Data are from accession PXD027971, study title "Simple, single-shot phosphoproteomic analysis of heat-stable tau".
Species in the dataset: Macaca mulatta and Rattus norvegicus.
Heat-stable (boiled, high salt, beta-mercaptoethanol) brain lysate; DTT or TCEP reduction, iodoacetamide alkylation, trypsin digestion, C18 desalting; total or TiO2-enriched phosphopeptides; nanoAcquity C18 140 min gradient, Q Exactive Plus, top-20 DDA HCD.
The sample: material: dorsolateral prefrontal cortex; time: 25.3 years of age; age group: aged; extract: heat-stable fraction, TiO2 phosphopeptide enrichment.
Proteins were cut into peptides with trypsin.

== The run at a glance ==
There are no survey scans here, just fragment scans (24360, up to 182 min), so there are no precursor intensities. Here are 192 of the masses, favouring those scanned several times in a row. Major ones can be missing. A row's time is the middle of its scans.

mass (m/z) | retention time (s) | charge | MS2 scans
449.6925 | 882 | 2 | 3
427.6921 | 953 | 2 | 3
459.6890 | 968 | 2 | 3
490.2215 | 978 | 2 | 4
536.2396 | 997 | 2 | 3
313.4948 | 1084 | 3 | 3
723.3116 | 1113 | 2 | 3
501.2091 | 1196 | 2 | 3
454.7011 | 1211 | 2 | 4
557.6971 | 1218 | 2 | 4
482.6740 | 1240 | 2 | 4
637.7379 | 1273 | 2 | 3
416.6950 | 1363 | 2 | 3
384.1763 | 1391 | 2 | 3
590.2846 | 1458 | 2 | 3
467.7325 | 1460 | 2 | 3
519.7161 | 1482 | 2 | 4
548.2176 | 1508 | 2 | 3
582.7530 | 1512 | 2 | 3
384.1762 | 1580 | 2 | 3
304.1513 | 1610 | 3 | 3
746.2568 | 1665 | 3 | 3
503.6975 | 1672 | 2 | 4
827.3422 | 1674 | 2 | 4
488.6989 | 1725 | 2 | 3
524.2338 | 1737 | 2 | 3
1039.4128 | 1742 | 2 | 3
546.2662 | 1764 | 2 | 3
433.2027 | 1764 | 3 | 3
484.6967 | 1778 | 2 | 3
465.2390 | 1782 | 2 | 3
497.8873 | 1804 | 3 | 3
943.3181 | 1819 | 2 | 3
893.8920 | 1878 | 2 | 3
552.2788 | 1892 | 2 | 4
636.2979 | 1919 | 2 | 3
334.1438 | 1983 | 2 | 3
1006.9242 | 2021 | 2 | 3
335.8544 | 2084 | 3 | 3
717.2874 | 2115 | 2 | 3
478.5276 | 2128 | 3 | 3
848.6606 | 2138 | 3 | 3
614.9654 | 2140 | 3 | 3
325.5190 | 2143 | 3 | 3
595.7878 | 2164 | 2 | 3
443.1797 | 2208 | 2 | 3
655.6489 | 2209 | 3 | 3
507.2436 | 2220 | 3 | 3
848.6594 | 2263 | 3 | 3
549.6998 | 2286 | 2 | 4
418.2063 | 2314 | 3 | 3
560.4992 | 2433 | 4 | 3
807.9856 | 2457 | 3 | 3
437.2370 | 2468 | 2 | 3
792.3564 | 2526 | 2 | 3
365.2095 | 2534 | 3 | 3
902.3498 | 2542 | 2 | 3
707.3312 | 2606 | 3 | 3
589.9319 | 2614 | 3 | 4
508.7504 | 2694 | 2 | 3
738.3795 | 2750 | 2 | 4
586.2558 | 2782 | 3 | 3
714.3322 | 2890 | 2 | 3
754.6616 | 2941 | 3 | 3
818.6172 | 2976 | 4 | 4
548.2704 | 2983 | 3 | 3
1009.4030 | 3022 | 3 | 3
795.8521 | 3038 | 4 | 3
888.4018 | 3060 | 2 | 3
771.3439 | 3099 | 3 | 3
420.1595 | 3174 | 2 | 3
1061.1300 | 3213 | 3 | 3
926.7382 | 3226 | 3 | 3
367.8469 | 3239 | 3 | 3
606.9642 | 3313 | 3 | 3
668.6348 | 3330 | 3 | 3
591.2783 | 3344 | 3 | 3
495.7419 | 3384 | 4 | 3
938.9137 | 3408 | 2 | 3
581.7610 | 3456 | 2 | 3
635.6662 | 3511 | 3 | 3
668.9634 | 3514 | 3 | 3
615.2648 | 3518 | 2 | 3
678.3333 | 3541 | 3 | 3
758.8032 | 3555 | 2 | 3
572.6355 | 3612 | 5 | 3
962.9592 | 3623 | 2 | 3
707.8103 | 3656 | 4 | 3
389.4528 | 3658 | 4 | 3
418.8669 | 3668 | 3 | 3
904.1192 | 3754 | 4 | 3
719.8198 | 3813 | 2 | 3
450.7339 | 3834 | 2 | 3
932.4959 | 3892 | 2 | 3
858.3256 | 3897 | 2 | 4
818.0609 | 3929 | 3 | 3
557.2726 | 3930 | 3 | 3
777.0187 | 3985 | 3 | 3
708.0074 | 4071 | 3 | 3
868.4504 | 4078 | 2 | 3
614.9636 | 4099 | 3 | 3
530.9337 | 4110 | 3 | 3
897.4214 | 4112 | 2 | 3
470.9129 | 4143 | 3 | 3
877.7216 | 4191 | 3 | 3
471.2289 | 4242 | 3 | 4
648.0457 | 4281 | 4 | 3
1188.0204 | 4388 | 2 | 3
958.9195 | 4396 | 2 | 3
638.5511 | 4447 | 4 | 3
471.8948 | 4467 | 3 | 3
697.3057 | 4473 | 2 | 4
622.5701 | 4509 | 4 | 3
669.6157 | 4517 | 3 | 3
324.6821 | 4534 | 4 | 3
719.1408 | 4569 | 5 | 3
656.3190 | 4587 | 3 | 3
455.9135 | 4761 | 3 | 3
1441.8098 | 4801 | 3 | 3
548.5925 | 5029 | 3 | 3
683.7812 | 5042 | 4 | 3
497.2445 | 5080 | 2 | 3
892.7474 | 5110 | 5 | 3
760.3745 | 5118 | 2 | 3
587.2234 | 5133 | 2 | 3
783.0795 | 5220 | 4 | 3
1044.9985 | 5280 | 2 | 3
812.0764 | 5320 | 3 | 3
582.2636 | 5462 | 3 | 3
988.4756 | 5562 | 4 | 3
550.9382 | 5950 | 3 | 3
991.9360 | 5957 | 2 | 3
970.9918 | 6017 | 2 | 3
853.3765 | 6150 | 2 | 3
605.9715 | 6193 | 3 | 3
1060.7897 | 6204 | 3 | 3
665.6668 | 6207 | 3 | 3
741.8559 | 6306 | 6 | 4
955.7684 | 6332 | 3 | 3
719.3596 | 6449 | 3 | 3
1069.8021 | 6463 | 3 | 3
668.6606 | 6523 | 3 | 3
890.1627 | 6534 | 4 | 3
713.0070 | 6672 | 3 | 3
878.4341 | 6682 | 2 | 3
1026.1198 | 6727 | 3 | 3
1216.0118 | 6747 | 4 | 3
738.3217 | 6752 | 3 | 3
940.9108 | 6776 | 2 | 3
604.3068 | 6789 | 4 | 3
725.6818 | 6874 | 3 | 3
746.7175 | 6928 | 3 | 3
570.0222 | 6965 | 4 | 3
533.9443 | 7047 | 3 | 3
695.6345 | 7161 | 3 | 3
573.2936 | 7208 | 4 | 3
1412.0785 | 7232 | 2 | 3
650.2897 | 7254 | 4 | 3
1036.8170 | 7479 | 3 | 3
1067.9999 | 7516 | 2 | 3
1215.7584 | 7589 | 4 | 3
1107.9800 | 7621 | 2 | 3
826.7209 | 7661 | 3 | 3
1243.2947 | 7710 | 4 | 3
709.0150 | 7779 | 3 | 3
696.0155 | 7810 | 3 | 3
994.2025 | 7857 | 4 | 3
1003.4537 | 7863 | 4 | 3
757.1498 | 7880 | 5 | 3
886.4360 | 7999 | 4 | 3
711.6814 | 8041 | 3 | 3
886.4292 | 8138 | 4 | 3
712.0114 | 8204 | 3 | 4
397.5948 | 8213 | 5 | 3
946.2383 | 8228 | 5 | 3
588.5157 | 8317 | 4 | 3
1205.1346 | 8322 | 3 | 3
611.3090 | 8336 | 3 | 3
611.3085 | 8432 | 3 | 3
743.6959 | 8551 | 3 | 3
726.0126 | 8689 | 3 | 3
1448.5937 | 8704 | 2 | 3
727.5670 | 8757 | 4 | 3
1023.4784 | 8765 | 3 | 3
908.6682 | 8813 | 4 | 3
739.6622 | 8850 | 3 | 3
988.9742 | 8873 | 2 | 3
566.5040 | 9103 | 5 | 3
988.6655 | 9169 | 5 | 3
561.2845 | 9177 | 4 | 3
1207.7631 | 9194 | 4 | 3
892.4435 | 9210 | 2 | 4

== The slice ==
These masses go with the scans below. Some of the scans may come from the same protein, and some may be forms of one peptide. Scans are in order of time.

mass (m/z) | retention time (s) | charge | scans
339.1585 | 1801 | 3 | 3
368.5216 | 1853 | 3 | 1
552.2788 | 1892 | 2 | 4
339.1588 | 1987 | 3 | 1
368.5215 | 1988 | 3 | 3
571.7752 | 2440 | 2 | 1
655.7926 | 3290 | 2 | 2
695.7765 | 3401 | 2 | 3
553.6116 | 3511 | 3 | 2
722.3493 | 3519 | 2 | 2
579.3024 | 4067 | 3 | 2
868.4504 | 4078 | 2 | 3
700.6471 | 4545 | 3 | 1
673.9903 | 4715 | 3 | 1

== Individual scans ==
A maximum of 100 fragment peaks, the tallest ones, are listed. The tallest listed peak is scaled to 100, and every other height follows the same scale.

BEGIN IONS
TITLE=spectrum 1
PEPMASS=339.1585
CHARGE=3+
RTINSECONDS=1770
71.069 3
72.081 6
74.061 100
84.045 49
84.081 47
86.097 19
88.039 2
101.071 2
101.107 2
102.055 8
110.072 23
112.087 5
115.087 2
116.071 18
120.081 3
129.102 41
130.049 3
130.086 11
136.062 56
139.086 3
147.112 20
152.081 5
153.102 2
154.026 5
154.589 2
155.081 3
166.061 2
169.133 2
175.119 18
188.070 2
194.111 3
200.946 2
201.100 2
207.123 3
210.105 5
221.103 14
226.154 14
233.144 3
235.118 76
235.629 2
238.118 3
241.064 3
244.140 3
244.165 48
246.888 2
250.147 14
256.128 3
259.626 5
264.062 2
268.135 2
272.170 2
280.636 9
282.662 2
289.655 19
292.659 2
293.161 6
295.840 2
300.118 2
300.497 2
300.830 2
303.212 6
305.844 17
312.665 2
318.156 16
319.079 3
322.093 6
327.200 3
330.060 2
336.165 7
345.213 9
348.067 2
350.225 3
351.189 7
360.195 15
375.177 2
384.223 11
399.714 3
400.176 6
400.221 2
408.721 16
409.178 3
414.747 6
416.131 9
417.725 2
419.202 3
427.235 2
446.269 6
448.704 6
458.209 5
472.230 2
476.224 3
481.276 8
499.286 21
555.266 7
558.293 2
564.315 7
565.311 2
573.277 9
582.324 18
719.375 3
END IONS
Proposed peptide: TPHT(ph)PGTPK
Match probability: 99%
From: Microtubule-associated protein (EGK_04746, G7N8T0)
Identified fragments:
ion	m/z
y1++	74.061
imm(K-NH3)	84.081
imm(K)	101.107
imm(H)	110.072
y1-H2O+	129.102
y1-NH3+	130.086
y1+	147.112
b4-H3PO4++	210.105
y2-H2O+	226.154
internal PGT-H2O	238.118
y2+	244.165
y5++	250.147
internal PGT	256.128
b3-H2O+	318.156
y3-H2O+	327.200
b3+	336.165
y3+	345.213
y7-H3PO4++	360.195
y4-H2O+	384.223
y7-H2O++	400.176
y8-H3PO4++	408.721
y7++	409.178
internal PHT(ph)	416.131
b4-H3PO4+	419.202
y8-H2O++	448.704
y5-H2O+	481.276
y5+	499.286
b6-H3PO4+	573.277
y6-H3PO4+	582.324
y7-H3PO4+	719.375

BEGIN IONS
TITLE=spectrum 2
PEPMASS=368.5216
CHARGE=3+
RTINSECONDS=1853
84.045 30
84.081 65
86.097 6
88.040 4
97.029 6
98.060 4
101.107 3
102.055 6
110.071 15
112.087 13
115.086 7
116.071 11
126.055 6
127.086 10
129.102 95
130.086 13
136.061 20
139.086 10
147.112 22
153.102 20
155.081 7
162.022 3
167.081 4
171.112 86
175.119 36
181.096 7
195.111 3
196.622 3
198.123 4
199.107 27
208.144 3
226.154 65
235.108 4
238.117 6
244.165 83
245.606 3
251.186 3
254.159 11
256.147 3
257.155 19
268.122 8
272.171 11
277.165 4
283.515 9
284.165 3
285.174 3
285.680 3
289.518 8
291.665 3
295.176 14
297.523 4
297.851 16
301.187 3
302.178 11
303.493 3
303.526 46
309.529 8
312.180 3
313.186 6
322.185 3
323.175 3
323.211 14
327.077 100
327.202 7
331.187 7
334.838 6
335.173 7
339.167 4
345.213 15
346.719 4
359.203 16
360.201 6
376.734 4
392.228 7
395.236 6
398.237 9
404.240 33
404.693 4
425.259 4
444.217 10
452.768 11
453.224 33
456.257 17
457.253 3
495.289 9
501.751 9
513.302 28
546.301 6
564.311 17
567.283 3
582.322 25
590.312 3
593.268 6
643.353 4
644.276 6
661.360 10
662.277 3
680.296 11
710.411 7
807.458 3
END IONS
Proposed peptide: TPPKS(ph)PATPK
Match probability: 99%
From: Microtubule-associated protein (EGK_04746, G7N8T0)
Identified fragments:
ion	m/z
imm(K-NH3)	84.081
imm(K)	101.107
y1-H2O+	129.102
y1-NH3+	130.086
y1+	147.112
a2+	171.112
b2-H2O+	181.096
b2+	199.107
y2-H2O+	226.154
y2+	244.165
y5++	257.155
y6-H3PO4++	291.665
y3-H2O+	327.202
b7-H3PO4++	331.187
y9+++	334.838
y9+++ iso1	335.173
y3+	345.213
y4-H2O+	398.237
y8-H3PO4++	404.240
y8-H2O++	444.217
y9-H3PO4++	452.768
y8++	453.224
y5-H2O+	495.289
y9++	501.751
y5+	513.302
y6-H3PO4+	582.322
b7-H3PO4+	661.360
y6+	680.296
y7-H3PO4+	710.411

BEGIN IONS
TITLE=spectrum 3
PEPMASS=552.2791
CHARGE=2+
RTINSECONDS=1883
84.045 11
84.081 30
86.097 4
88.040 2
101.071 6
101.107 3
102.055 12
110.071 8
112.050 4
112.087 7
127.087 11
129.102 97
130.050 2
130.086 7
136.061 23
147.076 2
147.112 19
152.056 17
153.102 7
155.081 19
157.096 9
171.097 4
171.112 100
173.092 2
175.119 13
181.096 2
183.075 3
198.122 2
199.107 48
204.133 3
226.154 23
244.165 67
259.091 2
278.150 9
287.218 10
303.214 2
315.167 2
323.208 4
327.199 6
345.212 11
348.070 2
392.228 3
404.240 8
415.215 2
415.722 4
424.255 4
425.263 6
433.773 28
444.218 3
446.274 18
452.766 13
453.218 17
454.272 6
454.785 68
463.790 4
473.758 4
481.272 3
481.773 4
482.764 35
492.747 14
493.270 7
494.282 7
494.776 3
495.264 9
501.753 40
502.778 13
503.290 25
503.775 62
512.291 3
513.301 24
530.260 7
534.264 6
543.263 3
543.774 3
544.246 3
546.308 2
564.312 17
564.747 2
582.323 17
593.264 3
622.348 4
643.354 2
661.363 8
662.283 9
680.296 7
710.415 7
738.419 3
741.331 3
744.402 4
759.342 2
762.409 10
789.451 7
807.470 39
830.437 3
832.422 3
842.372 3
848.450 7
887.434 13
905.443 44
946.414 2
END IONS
Same neutral mass as scan 2, at another charge and at about the same time. The peaks in common include that scan's b2+, y1+, y2+, y3+, y5+, y6+ and y9++.
Proposed peptide: TPPKS(ph)PATPK
Match probability: 99%
From: Microtubule-associated protein (EGK_04746, G7N8T0)
Identified fragments:
ion	m/z
imm(K-NH3)	84.081
imm(K)	101.107
y1-H2O+	129.102
y1-NH3+	130.086
y1+	147.112
internal AT-H2O	155.081
a2+	171.112
internal AT	173.092
b2-H2O+	181.096
b2+	199.107
y2-H2O+	226.154
y2+	244.165
b3-H2O+	278.150
internal PPK	323.208
y3-H2O+	327.199
y3+	345.212
y8-H3PO4++	404.240
b4+	424.255
y8-H2O++	444.218
y9-H3PO4++	452.766
y9-H2O++	492.747
b5-H3PO4+	493.270
y9++	501.753
precursor-H3PO4++	503.290
y5+	513.301
y6-H3PO4+	582.323
b7-H3PO4+	661.363
y6-H2O+	662.283
y6+	680.296
y7-H3PO4+	710.415
b7-H2O+	741.331
b7+	759.342
b8-H3PO4+	762.409
y8-H3PO4+	807.470
b8-H2O+	842.372
y8-H2O+	887.434
y8+	905.443

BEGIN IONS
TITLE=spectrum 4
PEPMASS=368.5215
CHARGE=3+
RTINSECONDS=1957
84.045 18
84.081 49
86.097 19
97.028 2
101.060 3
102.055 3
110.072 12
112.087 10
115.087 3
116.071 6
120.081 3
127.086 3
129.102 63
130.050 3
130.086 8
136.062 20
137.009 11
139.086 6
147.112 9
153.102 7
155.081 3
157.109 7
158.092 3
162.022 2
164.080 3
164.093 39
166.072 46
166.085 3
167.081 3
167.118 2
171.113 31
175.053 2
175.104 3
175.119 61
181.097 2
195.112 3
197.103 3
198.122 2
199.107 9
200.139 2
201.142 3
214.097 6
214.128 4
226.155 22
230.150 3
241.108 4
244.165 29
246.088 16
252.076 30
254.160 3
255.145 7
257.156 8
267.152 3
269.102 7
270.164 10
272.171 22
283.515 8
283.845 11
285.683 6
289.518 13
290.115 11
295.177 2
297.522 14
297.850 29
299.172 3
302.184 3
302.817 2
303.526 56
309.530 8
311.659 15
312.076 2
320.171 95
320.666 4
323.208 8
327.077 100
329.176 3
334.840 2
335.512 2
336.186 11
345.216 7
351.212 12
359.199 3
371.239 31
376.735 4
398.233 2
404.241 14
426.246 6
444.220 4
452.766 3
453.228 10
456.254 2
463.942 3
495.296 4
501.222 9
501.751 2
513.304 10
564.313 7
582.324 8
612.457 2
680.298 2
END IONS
The same precursor as scan 2, but 2 min later. Shared peaks include scan 2's y2+, y3+, y5+, y5++, y6+, y8++, y9++ and y9+++.
Proposed peptide: TPPKS(ph)PATPK
Match probability: 90%
From: Microtubule-associated protein (EGK_04746, G7N8T0)
Identified fragments:
ion	m/z
imm(K-NH3)	84.081
y1-H2O+	129.102
y1-NH3+	130.086
y1+	147.112
a2+	171.113
b2-H2O+	181.097
b2+	199.107
y2-H2O+	226.155
y2+	244.165
y5++	257.156
y9+++	334.840
y3+	345.216
y4-H2O+	398.233
y8-H3PO4++	404.241
y8-H2O++	444.220
y9-H3PO4++	452.766
y8++	453.228
y5-H2O+	495.296
y9++	501.751
y5+	513.304
y6-H3PO4+	582.324
y6+	680.298

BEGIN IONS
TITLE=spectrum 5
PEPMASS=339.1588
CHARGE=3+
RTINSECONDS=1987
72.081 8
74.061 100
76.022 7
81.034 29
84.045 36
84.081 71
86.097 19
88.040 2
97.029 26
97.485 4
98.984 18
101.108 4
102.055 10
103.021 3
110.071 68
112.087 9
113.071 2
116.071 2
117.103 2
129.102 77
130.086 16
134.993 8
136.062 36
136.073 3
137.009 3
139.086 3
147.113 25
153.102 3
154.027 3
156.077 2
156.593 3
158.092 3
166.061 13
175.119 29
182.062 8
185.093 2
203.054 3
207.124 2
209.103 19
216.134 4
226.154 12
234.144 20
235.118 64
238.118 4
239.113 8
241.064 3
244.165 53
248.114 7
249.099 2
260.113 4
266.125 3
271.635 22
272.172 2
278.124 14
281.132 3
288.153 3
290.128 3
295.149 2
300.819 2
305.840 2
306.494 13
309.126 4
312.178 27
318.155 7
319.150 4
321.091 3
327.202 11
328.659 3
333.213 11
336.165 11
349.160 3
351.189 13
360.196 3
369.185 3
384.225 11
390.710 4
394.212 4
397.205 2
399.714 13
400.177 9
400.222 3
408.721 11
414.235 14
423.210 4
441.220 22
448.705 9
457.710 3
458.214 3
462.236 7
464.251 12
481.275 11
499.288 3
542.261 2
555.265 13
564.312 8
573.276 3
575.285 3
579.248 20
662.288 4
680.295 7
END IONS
The same precursor as scan 1, but 4 min later. A modification may sit on another residue here, which would move the fragments between the two sites. Shared peaks include scan 1's b3+, y1+, y1++ and y2+.
Proposed peptide: TPHTPGT(ph)PK
Match probability: 90%
Not ruled out: TPHT(ph)PGTPK (confidence 10%)
The site of the modification is ambiguous.
From: Microtubule-associated protein (EGK_04746, G7N8T0)
Identified fragments, assuming the first:
ion	m/z
y1++	74.061
imm(K-NH3)	84.081
imm(K)	101.108
imm(H)	110.071
y1-H2O+	129.102
y1-NH3+	130.086
y1+	147.113
y2-H2O+	226.154
y2+	244.165
y5++	290.128
precursor-H3PO4+++	306.494
b3-H2O+	318.155
y3-H3PO4+	327.202
b3+	336.165
y7-H3PO4++	360.196
y4-H3PO4+	384.225
y7-H2O++	400.177
y8-H3PO4++	408.721
y8-H2O++	448.705
y8++	457.710
y8++ iso1	458.214
y5-H3PO4+	481.275
b6-H2O+	573.276
y5+	579.248
y6-H2O+	662.288
y6+	680.295

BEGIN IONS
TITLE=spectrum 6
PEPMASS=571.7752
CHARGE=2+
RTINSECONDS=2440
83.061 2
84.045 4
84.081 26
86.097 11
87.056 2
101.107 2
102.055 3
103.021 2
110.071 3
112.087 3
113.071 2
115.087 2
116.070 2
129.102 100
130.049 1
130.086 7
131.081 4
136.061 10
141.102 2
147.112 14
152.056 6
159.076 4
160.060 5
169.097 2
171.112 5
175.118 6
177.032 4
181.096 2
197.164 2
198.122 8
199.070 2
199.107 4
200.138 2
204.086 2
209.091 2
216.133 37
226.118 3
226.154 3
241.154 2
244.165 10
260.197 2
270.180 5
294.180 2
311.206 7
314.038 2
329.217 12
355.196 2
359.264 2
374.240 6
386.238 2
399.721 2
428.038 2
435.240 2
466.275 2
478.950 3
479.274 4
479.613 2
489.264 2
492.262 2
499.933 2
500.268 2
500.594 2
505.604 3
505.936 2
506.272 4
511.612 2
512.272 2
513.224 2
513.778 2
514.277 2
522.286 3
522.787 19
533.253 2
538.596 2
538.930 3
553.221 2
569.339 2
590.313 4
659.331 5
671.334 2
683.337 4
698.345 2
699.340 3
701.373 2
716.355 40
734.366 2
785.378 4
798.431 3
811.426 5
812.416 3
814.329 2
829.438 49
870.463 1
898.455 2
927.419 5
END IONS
Proposed peptide: SKIGS(ph)TDNIK
Match probability: 95%
From: Microtubule-associated protein (EGK_04746, G7N8T0)
Identified fragments:
ion	m/z
imm(K-NH3)	84.081
imm(L/I)	86.097
imm(N)	87.056
imm(K)	101.107
y1-H2O+	129.102
y1-NH3+	130.086
y1+	147.112
internal IG	171.112
b2-H2O+	198.122
b2-NH3+	199.107
b2+	216.133
y2+	260.197
b3-H2O+	311.206
b3+	329.217
y3+	374.240
b4+	386.238
y9-H3PO4++	479.274
y4+	489.264
precursor-H3PO4++	522.787
y5+	590.313
y6-H3PO4+	659.331
b7-H3PO4+	671.334
y7-H3PO4+	716.355
b8-H3PO4+	785.378
y7+	814.329
y8-H3PO4+	829.438
b9-H3PO4+	898.455
y8+	927.419

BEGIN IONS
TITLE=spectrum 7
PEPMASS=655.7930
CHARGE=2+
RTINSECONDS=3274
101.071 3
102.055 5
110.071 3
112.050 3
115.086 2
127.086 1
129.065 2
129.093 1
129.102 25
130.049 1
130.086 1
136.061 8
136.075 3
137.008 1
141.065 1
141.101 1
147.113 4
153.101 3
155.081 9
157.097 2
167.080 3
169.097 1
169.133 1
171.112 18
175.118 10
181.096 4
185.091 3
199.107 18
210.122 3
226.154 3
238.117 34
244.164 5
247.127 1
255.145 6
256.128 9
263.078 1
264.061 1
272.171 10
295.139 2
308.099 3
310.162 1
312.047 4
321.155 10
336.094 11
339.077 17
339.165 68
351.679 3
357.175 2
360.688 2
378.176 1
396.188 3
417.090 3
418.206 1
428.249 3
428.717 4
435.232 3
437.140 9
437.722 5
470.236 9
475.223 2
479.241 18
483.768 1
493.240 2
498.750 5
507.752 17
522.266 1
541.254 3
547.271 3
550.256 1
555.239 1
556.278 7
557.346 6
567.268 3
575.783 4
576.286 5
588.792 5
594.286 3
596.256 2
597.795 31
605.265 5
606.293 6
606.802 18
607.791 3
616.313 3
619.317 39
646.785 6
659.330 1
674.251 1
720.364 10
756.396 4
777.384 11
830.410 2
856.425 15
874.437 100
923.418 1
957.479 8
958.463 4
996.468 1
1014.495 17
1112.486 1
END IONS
Proposed peptide: TPGT(ph)PGTPSYPR
Match probability: 99%
From: Microtubule-associated protein (EGK_04746, G7N8T0)
Identified fragments:
ion	m/z
internal PG-CO	127.086
imm(Y)	136.075
internal PG	155.081
internal PS-CO	157.097
internal PS-H2O	167.080
a2+	171.112
y1+	175.118
b2-H2O+	181.096
internal PS	185.091
b2+	199.107
b3-H2O+	238.117
y2-NH3+	255.145
b3+	256.128
y2+	272.171
internal PGT(ph)	336.094
b4-H3PO4+	339.165
y6-H2O++	351.679
y6++	360.688
y3-NH3+	418.206
y8-H2O++	428.717
y3+	435.232
b4+	437.140
y8++	437.722
y9-H3PO4++	479.241
b6-H3PO4+	493.240
y10-H3PO4++	507.752
y4+	522.266
y11-H3PO4++	556.278
b7-H3PO4+	594.286
y11-H2O++	596.256
y11++	605.265
precursor-H3PO4++	606.802
y5+	619.317
precursor-H2O++	646.785
b7-H2O+	674.251
y6+	720.364
y7+	777.384
y8-H2O+	856.425
y8+	874.437
y9-H3PO4+	957.479
y10-H3PO4+	1014.495

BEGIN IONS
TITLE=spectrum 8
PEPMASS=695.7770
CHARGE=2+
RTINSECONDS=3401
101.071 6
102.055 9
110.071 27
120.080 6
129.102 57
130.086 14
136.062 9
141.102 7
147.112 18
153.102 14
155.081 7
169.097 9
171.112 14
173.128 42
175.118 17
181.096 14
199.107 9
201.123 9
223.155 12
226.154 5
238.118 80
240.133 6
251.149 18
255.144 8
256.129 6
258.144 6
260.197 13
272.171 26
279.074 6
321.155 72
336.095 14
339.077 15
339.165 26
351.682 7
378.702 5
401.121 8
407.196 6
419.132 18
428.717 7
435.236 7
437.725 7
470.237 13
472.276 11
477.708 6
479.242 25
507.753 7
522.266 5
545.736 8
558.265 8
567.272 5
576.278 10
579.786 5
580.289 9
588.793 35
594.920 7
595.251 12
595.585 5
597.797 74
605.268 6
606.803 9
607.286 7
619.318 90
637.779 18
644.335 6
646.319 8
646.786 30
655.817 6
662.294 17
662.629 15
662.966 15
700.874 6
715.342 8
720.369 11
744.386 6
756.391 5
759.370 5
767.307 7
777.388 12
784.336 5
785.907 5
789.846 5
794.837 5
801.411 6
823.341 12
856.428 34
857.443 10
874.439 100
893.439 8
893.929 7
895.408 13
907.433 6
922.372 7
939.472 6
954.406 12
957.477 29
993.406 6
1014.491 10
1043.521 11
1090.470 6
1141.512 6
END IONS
Against scan 7, the neutral mass is about 79.97 Da heavier. Shared peaks include scan 7's y1+, y2+, y3+, y4+, y5+ and y11++. Shifted by that mass, divided by the ion's charge: scan 7's b2+ to 279.074, b3+ to 336.095, y8+ to 954.406, y8++ to 477.708.
Proposed peptide: T(ph)PGTPGT(ph)PSYPR
Match probability: 65%
Not ruled out: T(ph)PGT(ph)PGTPSYPR (confidence 35%)
The site of the modification is ambiguous.
From: Microtubule-associated protein (EGK_04746, G7N8T0)
Identified fragments, assuming the first:
ion	m/z
y1+	175.118
b2-H3PO4+	181.096
b3-H3PO4+	238.118
y2-NH3+	255.144
internal PGT	256.129
y2+	272.171
b2+	279.074
b3+	336.095
b4-H3PO4+	339.165
y6-H3PO4++	351.682
b4-H2O+	419.132
y8-H3PO4++	428.717
y3+	435.236
y8++	477.708
y9-H3PO4++	479.242
y10-H3PO4++	507.753
y4+	522.266
y11++	605.268
y5+	619.318
precursor-H3PO4++	646.786
y7-H3PO4+	759.370
y8-H3PO4+	856.428
y8+	954.406
y9-H3PO4+	957.477
y10-H3PO4+	1014.491

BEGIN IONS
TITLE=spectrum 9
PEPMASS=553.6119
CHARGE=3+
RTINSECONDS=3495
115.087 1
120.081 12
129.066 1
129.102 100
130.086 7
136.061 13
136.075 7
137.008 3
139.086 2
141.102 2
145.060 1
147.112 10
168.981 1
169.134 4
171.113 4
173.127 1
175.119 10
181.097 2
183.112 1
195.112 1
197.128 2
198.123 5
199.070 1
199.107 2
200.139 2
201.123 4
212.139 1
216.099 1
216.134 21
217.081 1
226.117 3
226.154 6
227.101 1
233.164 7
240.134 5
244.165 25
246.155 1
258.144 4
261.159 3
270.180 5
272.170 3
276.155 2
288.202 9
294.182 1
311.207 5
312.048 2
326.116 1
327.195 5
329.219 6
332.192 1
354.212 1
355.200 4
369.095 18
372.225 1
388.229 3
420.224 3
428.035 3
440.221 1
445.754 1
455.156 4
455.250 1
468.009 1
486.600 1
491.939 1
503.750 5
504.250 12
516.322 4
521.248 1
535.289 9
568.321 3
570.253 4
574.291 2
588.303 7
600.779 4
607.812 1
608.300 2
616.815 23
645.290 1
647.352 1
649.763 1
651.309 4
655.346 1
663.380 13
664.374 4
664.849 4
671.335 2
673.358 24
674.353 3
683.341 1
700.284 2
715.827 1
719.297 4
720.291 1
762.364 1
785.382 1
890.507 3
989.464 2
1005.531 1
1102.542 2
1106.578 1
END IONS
Against scan 6, the neutral mass is about 516.28 Da heavier. The peaks in common include scan 6's b2+, b3+ and y1+. Shifted by that mass: scan 6's y3+ to 890.507 (y7+ here), y4+ to 1005.531 (y8+ here), y5+ to 1106.578 (y9+ here).
Proposed peptide: SKIGS(ph)TDNIKYQPK
Match probability: 90%
Not ruled out: SKIGST(ph)DNIKYQPK (confidence 10%)
The site of the modification is ambiguous.
From: Microtubule-associated protein (EGK_04746, G7N8T0)
Identified fragments, assuming the first:
ion	m/z
y1-H2O+	129.102
y1-NH3+	130.086
imm(Y)	136.075
y1+	147.112
b2-H2O+	198.123
b2-NH3+	199.107
b2+	216.134
y2-H2O+	226.154
y2+	244.165
b3-H2O+	311.207
b3+	329.219
y5++	332.192
y3-H2O+	354.212
y3-NH3+	355.200
y3+	372.225
internal KYQ	420.224
y7++	445.754
y4+	535.289
y10-H3PO4++	588.303
y11-H3PO4++	616.815
y5+	663.380
b7-H3PO4+	671.335
y12-H3PO4++	673.358
b8-H3PO4+	785.382
y7+	890.507
y8+	1005.531
y9+	1106.578

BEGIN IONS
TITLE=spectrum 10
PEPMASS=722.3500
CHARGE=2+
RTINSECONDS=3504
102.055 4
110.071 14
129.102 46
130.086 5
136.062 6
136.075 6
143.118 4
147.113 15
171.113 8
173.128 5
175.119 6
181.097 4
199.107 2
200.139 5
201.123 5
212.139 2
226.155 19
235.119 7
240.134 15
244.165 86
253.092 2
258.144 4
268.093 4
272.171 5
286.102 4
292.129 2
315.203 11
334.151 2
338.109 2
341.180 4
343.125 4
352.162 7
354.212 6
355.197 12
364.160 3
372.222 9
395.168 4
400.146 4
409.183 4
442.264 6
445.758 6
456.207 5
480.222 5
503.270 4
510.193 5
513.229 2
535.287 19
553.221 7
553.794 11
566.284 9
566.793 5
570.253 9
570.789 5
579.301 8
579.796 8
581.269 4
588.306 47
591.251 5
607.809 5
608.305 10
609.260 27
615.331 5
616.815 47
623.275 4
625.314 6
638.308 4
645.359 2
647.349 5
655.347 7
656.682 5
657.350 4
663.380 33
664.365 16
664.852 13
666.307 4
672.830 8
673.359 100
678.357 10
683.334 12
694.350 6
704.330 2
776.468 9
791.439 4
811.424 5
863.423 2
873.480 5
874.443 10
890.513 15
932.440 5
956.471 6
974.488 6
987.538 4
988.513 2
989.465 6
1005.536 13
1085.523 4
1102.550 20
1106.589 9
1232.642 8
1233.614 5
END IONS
Against scan 9, the neutral mass is about 215.13 Da lighter. Shared peaks include that scan's y2+, y3+, y4+, y5+, y7+, y7++, y8+ and y9+.
Proposed peptide: IGS(ph)TDNIKYQPK
Match probability: 99%
From: Microtubule-associated protein (EGK_04746, G7N8T0)
Identified fragments:
ion	m/z
y1-H2O+	129.102
y1-NH3+	130.086
imm(Y)	136.075
a2+	143.118
y1+	147.113
b2+	171.113
y2-H2O+	226.155
b3-H3PO4+	240.134
y2+	244.165
internal YQ	292.129
b3+	338.109
b4-H3PO4+	341.180
y3-H2O+	354.212
y3-NH3+	355.197
y3+	372.222
y7++	445.758
b5-H3PO4+	456.207
y8++	503.270
y4+	535.287
y9++	553.794
b6-H3PO4+	570.253
y10-H3PO4++	588.306
y11-H3PO4++	616.815
y5+	663.380
precursor-H3PO4++	673.359
b7-H3PO4+	683.334
y6+	776.468
b8-H3PO4+	811.424
y7-NH3+	873.480
y7+	890.513
b9-H3PO4+	974.488
y8-NH3+	988.513
y8+	1005.536
b10-H3PO4+	1102.550
y9+	1106.589

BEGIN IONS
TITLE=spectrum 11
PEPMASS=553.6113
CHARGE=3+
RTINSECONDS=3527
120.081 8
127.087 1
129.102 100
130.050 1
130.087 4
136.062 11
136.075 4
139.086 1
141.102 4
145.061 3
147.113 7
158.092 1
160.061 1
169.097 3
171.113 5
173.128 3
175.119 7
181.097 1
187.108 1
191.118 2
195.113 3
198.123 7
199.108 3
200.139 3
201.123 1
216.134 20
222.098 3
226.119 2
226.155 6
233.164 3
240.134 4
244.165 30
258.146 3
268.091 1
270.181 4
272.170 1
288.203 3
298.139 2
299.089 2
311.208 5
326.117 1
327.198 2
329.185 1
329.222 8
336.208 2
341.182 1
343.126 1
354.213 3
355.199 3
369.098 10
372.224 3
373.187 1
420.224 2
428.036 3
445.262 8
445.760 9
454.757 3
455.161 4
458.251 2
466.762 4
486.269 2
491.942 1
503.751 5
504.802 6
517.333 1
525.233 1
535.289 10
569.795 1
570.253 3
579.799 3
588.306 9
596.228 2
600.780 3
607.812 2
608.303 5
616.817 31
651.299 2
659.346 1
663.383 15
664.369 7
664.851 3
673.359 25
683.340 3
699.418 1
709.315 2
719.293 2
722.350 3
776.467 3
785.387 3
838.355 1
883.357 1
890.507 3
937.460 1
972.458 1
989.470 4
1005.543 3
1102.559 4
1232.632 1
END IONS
Same precursor as scan 9. Recurring here: that scan's y1+, y2+, y3+, y4+, y5+, y7+, y7++ and y8+.
Proposed peptide: SKIGS(ph)TDNIKYQPK
Match probability: 70%
Not ruled out: SKIGST(ph)DNIKYQPK (confidence 30%)
The site of the modification is ambiguous.
From: Microtubule-associated protein (EGK_04746, G7N8T0)
Identified fragments, assuming the first:
ion	m/z
y1-H2O+	129.102
y1-NH3+	130.087
imm(Y)	136.075
y1+	147.113
internal IG	171.113
b2-H2O+	198.123
b2-NH3+	199.108
b2+	216.134
internal QP	226.119
y2-H2O+	226.155
y2+	244.165
b3-H2O+	311.208
b3+	329.222
y3-H2O+	354.213
y3-NH3+	355.199
y3+	372.224
internal KYQ	420.224
y7++	445.760
y4+	535.289
y10-H3PO4++	588.306
y11-H3PO4++	616.817
b12-H3PO4++	659.346
y5+	663.383
y12-H3PO4++	673.359
y12++	722.350
y6+	776.467
b8-H3PO4+	785.387
b8+	883.357
y7+	890.507
y8+	1005.543
y11-H3PO4+	1232.632

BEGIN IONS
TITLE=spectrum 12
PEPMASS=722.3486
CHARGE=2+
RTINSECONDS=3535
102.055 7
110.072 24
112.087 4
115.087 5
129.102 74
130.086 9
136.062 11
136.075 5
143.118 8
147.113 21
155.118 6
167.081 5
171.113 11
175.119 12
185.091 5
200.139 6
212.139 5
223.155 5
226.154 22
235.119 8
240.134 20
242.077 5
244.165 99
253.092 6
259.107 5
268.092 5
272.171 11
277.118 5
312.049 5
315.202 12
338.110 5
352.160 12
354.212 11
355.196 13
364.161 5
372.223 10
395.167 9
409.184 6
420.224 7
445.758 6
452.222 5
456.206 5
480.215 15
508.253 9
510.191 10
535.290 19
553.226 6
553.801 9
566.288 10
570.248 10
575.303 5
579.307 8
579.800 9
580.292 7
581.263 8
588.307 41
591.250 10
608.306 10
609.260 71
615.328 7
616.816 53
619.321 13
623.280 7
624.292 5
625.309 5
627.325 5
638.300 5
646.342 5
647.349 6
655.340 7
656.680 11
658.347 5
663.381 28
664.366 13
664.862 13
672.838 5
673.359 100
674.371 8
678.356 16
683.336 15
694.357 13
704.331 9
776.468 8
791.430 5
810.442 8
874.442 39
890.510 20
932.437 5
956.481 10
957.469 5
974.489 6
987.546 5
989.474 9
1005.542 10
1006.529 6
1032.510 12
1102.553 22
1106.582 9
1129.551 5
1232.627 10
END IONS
The same precursor as scan 10. The peaks in common include that scan's y4+, y5+, y6+, y7+, y7++, y8+, y9+ and y9++.
Proposed peptide: IGS(ph)TDNIKYQPK
Match probability: 99%
From: Microtubule-associated protein (EGK_04746, G7N8T0)
Identified fragments:
ion	m/z
y1-H2O+	129.102
y1-NH3+	130.086
imm(Y)	136.075
a2+	143.118
y1+	147.113
b2+	171.113
y2-H2O+	226.154
b3-H3PO4+	240.134
y2+	244.165
b3+	338.110
y3-H2O+	354.212
y3-NH3+	355.196
y3+	372.223
internal KYQ	420.224
y7++	445.758
b5-H3PO4+	456.206
y4+	535.290
y9++	553.801
b6-H3PO4+	570.248
y10-H3PO4++	588.307
y11-H3PO4++	616.816
y5+	663.381
precursor-H3PO4++	673.359
b7-H3PO4+	683.336
y6+	776.468
y7+	890.510
b9-H3PO4+	974.489
y8+	1005.542
b10-H3PO4+	1102.553
y9+	1106.582
y11-H3PO4+	1232.627

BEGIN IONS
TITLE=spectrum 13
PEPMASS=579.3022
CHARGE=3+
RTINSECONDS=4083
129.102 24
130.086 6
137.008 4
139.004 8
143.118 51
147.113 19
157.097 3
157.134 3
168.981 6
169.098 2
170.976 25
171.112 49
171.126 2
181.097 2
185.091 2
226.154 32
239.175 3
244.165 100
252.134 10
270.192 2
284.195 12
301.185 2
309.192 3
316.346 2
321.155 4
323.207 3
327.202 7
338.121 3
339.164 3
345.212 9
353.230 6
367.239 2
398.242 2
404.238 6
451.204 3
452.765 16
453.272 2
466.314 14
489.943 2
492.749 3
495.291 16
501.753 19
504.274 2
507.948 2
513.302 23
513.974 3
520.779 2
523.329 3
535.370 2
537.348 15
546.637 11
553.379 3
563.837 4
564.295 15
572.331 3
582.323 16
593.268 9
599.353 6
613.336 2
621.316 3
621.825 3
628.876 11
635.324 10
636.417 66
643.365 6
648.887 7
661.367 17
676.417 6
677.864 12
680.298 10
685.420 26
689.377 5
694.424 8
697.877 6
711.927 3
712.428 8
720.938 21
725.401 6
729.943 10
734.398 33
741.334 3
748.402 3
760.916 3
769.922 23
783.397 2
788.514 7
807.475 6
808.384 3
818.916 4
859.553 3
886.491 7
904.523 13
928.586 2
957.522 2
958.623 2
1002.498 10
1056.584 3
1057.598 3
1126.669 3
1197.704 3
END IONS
Relative to scan 3, the neutral mass is about 632.34 Da heavier. Recurring here: that scan's y1+, y2+, y6+ and y9++. Moved by the same mass: scan 3's b4+ to 1056.584 (b9+ here).
Proposed peptide: VAIIRT(ph)PPKSPAT(ph)PK
Match probability: 55%
Not ruled out: VAIIRT(ph)PPKS(ph)PATPK (confidence 40%)
The site of the modification is ambiguous.
From: Microtubule-associated protein (EGK_04746, G7N8T0)
Identified fragments, assuming the first:
ion	m/z
y1-H2O+	129.102
y1-NH3+	130.086
a2+	143.118
y1+	147.113
internal SP-CO	157.097
internal PA	169.098
b2+	171.112
internal SP	185.091
y2-H2O+	226.154
y2+	244.165
internal IR	270.192
b3+	284.195
internal PPK	323.207
y3-H3PO4+	327.202
internal RT(ph)	338.121
b7-H3PO4++	367.239
y4-H3PO4+	398.242
y8-H3PO4++	404.238
internal IRT(ph)	451.204
y9-H3PO4++	452.765
y9-H2O++	492.749
y5-H3PO4+	495.291
y9++	501.753
b10-H3PO4++	523.329
b5-H2O+	535.370
precursor-H3PO4+++	546.637
b5+	553.379
y6-H3PO4+	582.323
y5+	593.268
y11-H3PO4++	621.316
b6-H3PO4+	636.417
y12-H3PO4++	677.864
y6+	680.298
b13-H3PO4++	697.877
b6+	734.398
y14-H3PO4++	769.922
y13++	783.397
y8-H3PO4+	807.475
y14++	818.916
y9-H3PO4+	904.523
b9-H3PO4+	958.623
y9+	1002.498
b9+	1056.584

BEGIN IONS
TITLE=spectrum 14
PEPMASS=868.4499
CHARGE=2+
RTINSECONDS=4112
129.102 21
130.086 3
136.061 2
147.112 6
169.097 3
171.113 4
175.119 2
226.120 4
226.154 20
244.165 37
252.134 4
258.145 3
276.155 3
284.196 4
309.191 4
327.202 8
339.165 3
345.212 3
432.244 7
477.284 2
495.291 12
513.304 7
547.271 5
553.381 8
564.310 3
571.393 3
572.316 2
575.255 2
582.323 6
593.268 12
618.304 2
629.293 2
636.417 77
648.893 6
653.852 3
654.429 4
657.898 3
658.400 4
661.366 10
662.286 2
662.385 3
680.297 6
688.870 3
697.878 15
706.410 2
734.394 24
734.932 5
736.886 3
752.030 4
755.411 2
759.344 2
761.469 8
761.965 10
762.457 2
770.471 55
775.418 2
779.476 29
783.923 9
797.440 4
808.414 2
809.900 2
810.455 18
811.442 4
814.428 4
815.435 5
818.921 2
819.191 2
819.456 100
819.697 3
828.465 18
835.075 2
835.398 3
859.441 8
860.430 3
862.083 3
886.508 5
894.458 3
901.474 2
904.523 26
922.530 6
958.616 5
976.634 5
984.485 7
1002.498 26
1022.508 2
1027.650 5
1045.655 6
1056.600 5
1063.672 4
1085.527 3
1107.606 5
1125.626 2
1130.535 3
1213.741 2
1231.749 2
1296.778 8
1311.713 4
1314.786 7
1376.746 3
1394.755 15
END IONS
Compared with scan 3, the neutral mass is about 632.34 Da heavier. Shared peaks include that scan's y1+, y2+ and y6+. Moved by the same mass: that scan's b4+ to 1056.600 (b9+ here).
Proposed peptide: VAIIRT(ph)PPKSPAT(ph)PK
Match probability: 98%
From: Microtubule-associated protein (EGK_04746, G7N8T0)
Identified fragments:
ion	m/z
y1-H2O+	129.102
y1-NH3+	130.086
y1+	147.112
internal PA	169.097
b2+	171.113
y2-H2O+	226.154
y2+	244.165
b3+	284.196
y3-H3PO4+	327.202
y5-H3PO4+	495.291
b5+	553.381
b10++	572.316
y5-H2O+	575.255
y6-H3PO4+	582.323
y5+	593.268
b6-H3PO4+	636.417
y6-H2O+	662.286
y6+	680.297
b13-H3PO4++	697.878
b6+	734.394
y14-H2O++	809.900
precursor-H3PO4++	819.456
precursor-H2O++	859.441
y9-H3PO4+	904.523
b9-H3PO4+	958.616
y9-H2O+	984.485
y9+	1002.498
b10-H3PO4+	1045.655
b9+	1056.600
y10-H3PO4+	1085.527
b12-H3PO4+	1213.741
b12+	1311.713
b13-H3PO4+	1394.755

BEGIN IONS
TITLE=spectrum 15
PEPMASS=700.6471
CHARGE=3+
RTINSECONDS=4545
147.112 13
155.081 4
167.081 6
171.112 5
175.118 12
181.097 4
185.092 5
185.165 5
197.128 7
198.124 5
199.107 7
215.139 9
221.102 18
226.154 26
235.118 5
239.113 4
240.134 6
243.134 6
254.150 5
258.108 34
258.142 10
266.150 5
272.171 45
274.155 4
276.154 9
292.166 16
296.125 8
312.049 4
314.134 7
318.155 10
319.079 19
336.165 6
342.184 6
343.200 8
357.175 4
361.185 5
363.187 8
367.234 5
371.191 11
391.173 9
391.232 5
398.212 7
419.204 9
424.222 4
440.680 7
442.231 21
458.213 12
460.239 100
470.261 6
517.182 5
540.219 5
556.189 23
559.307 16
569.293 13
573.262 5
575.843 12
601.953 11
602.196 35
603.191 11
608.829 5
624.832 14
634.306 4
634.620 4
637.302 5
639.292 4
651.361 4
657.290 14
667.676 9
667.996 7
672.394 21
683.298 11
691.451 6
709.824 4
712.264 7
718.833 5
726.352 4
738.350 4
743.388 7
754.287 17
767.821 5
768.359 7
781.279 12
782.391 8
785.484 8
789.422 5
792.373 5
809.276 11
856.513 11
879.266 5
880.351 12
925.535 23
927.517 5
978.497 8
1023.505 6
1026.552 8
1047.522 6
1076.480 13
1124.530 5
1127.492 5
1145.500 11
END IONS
Compared with scan 1, the neutral mass is about 1084.47 Da heavier. Shared peaks include scan 1's b3+ and y1+. Moved by the same mass, divided by the ion's charge: that scan's y5++ to 792.373 (y14++ here).
Proposed peptide: TPHT(ph)PGT(ph)PKS(ph)AILVPSEK
Match probability: 85%
Not ruled out: T(ph)PHTPGT(ph)PKS(ph)AILVPSEK (confidence 15%)
The site of the modification is ambiguous.
From: Microtubule-associated protein (EGK_04746, G7N8T0)
Identified fragments, assuming the first:
ion	m/z
y1+	147.112
a2+	171.112
b2-H2O+	181.097
b2+	199.107
y2-H2O+	258.142
y2+	276.154
internal PSE-H2O	296.125
internal PSE	314.134
b3-H2O+	318.155
b3+	336.165
y3+	363.187
b4-H3PO4+	419.204
y4-H2O+	442.231
y4+	460.239
b4+	517.182
y5+	559.307
y11-H3PO4++	575.843
y11++	624.832
y6+	672.394
y14-H3PO4++	743.388
b7-H3PO4+	754.287
y7+	785.484
y14++	792.373
y8+	856.513
y9-H3PO4+	925.535
y9+	1023.505

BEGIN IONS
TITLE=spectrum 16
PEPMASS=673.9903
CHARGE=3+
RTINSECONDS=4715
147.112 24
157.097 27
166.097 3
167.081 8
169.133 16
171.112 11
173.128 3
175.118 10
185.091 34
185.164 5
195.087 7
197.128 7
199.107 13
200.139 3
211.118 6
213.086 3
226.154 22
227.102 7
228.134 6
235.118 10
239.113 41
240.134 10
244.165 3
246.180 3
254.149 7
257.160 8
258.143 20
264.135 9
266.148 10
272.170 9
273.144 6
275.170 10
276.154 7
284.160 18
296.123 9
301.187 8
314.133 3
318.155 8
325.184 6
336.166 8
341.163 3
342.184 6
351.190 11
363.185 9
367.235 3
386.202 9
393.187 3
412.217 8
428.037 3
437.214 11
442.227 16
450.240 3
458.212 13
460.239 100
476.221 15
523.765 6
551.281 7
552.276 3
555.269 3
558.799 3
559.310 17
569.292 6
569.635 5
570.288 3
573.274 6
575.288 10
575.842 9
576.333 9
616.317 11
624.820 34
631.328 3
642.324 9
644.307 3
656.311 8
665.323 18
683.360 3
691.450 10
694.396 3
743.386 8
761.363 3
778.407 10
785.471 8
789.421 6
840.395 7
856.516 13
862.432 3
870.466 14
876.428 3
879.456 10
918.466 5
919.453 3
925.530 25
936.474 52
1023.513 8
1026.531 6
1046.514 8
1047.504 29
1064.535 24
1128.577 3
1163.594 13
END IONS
Against scan 15, the neutral mass is about 79.97 Da lighter. Recurring here: that scan's y1+, y2+, y3+, y4+, y5+, y7+, y8+ and y9+. Moved by the same mass: scan 15's b4+ to 437.214.
Proposed peptide: TPHTPGT(ph)PKS(ph)AILVPSEK
Match probability: 98%
From: Microtubule-associated protein (EGK_04746, G7N8T0)
Identified fragments:
ion	m/z
y1+	147.112
a2+	171.112
b2+	199.107
y2-H2O+	258.143
internal VPS-H2O	266.148
y2+	276.154
internal VPS	284.160
internal PSE-H2O	296.123
internal PSE	314.133
b3-H2O+	318.155
b3+	336.166
y3+	363.185
internal HTPG	393.187
b4+	437.214
y4-H2O+	442.227
b9-H3PO4++	450.240
y4+	460.239
y5+	559.310
b6-H2O+	573.274
y11-H3PO4++	575.842
y11-NH3++	616.317
y14-H3PO4++	743.386
y7+	785.471
y8+	856.516
y16-H3PO4++	862.432
y9-H3PO4+	925.530
y9+	1023.513

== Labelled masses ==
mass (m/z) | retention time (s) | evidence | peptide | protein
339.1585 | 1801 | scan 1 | TPHT(ph)PGTPK | Microtubule-associated protein (G7N8T0)
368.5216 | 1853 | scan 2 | TPPKS(ph)PATPK | Microtubule-associated protein (G7N8T0)
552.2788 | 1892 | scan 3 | TPPKS(ph)PATPK | Microtubule-associated protein (G7N8T0)
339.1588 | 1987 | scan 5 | TPHTPGT(ph)PK (site uncertain) | Microtubule-associated protein (G7N8T0)
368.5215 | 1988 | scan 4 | TPPKS(ph)PATPK | Microtubule-associated protein (G7N8T0)
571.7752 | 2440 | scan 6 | SKIGS(ph)TDNIK | Microtubule-associated protein (G7N8T0)
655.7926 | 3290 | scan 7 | TPGT(ph)PGTPSYPR | Microtubule-associated protein (G7N8T0)
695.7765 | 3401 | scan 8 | T(ph)PGTPGT(ph)PSYPR (site uncertain) | Microtubule-associated protein (G7N8T0)
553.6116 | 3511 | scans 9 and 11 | SKIGS(ph)TDNIKYQPK (site uncertain) | Microtubule-associated protein (G7N8T0)
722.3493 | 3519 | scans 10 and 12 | IGS(ph)TDNIKYQPK | Microtubule-associated protein (G7N8T0)
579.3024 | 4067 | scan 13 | VAIIRT(ph)PPKSPAT(ph)PK (site uncertain) | Microtubule-associated protein (G7N8T0)
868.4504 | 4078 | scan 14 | VAIIRT(ph)PPKSPAT(ph)PK | Microtubule-associated protein (G7N8T0)
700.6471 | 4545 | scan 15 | TPHT(ph)PGT(ph)PKS(ph)AILVPSEK (site uncertain) | Microtubule-associated protein (G7N8T0)
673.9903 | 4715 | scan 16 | TPHTPGT(ph)PKS(ph)AILVPSEK | Microtubule-associated protein (G7N8T0)

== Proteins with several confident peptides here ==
- Scans 1, 2, 3, 4, 5, 6, 7, 8, 9, 10, 11, 12, 13, 14, 15 and 16: 8 peptides of Microtubule-associated protein (EGK_04746, G7N8T0). These scans cover residues 1613-1642, 1644-1658 and 1675-1688 of its 1827 residues.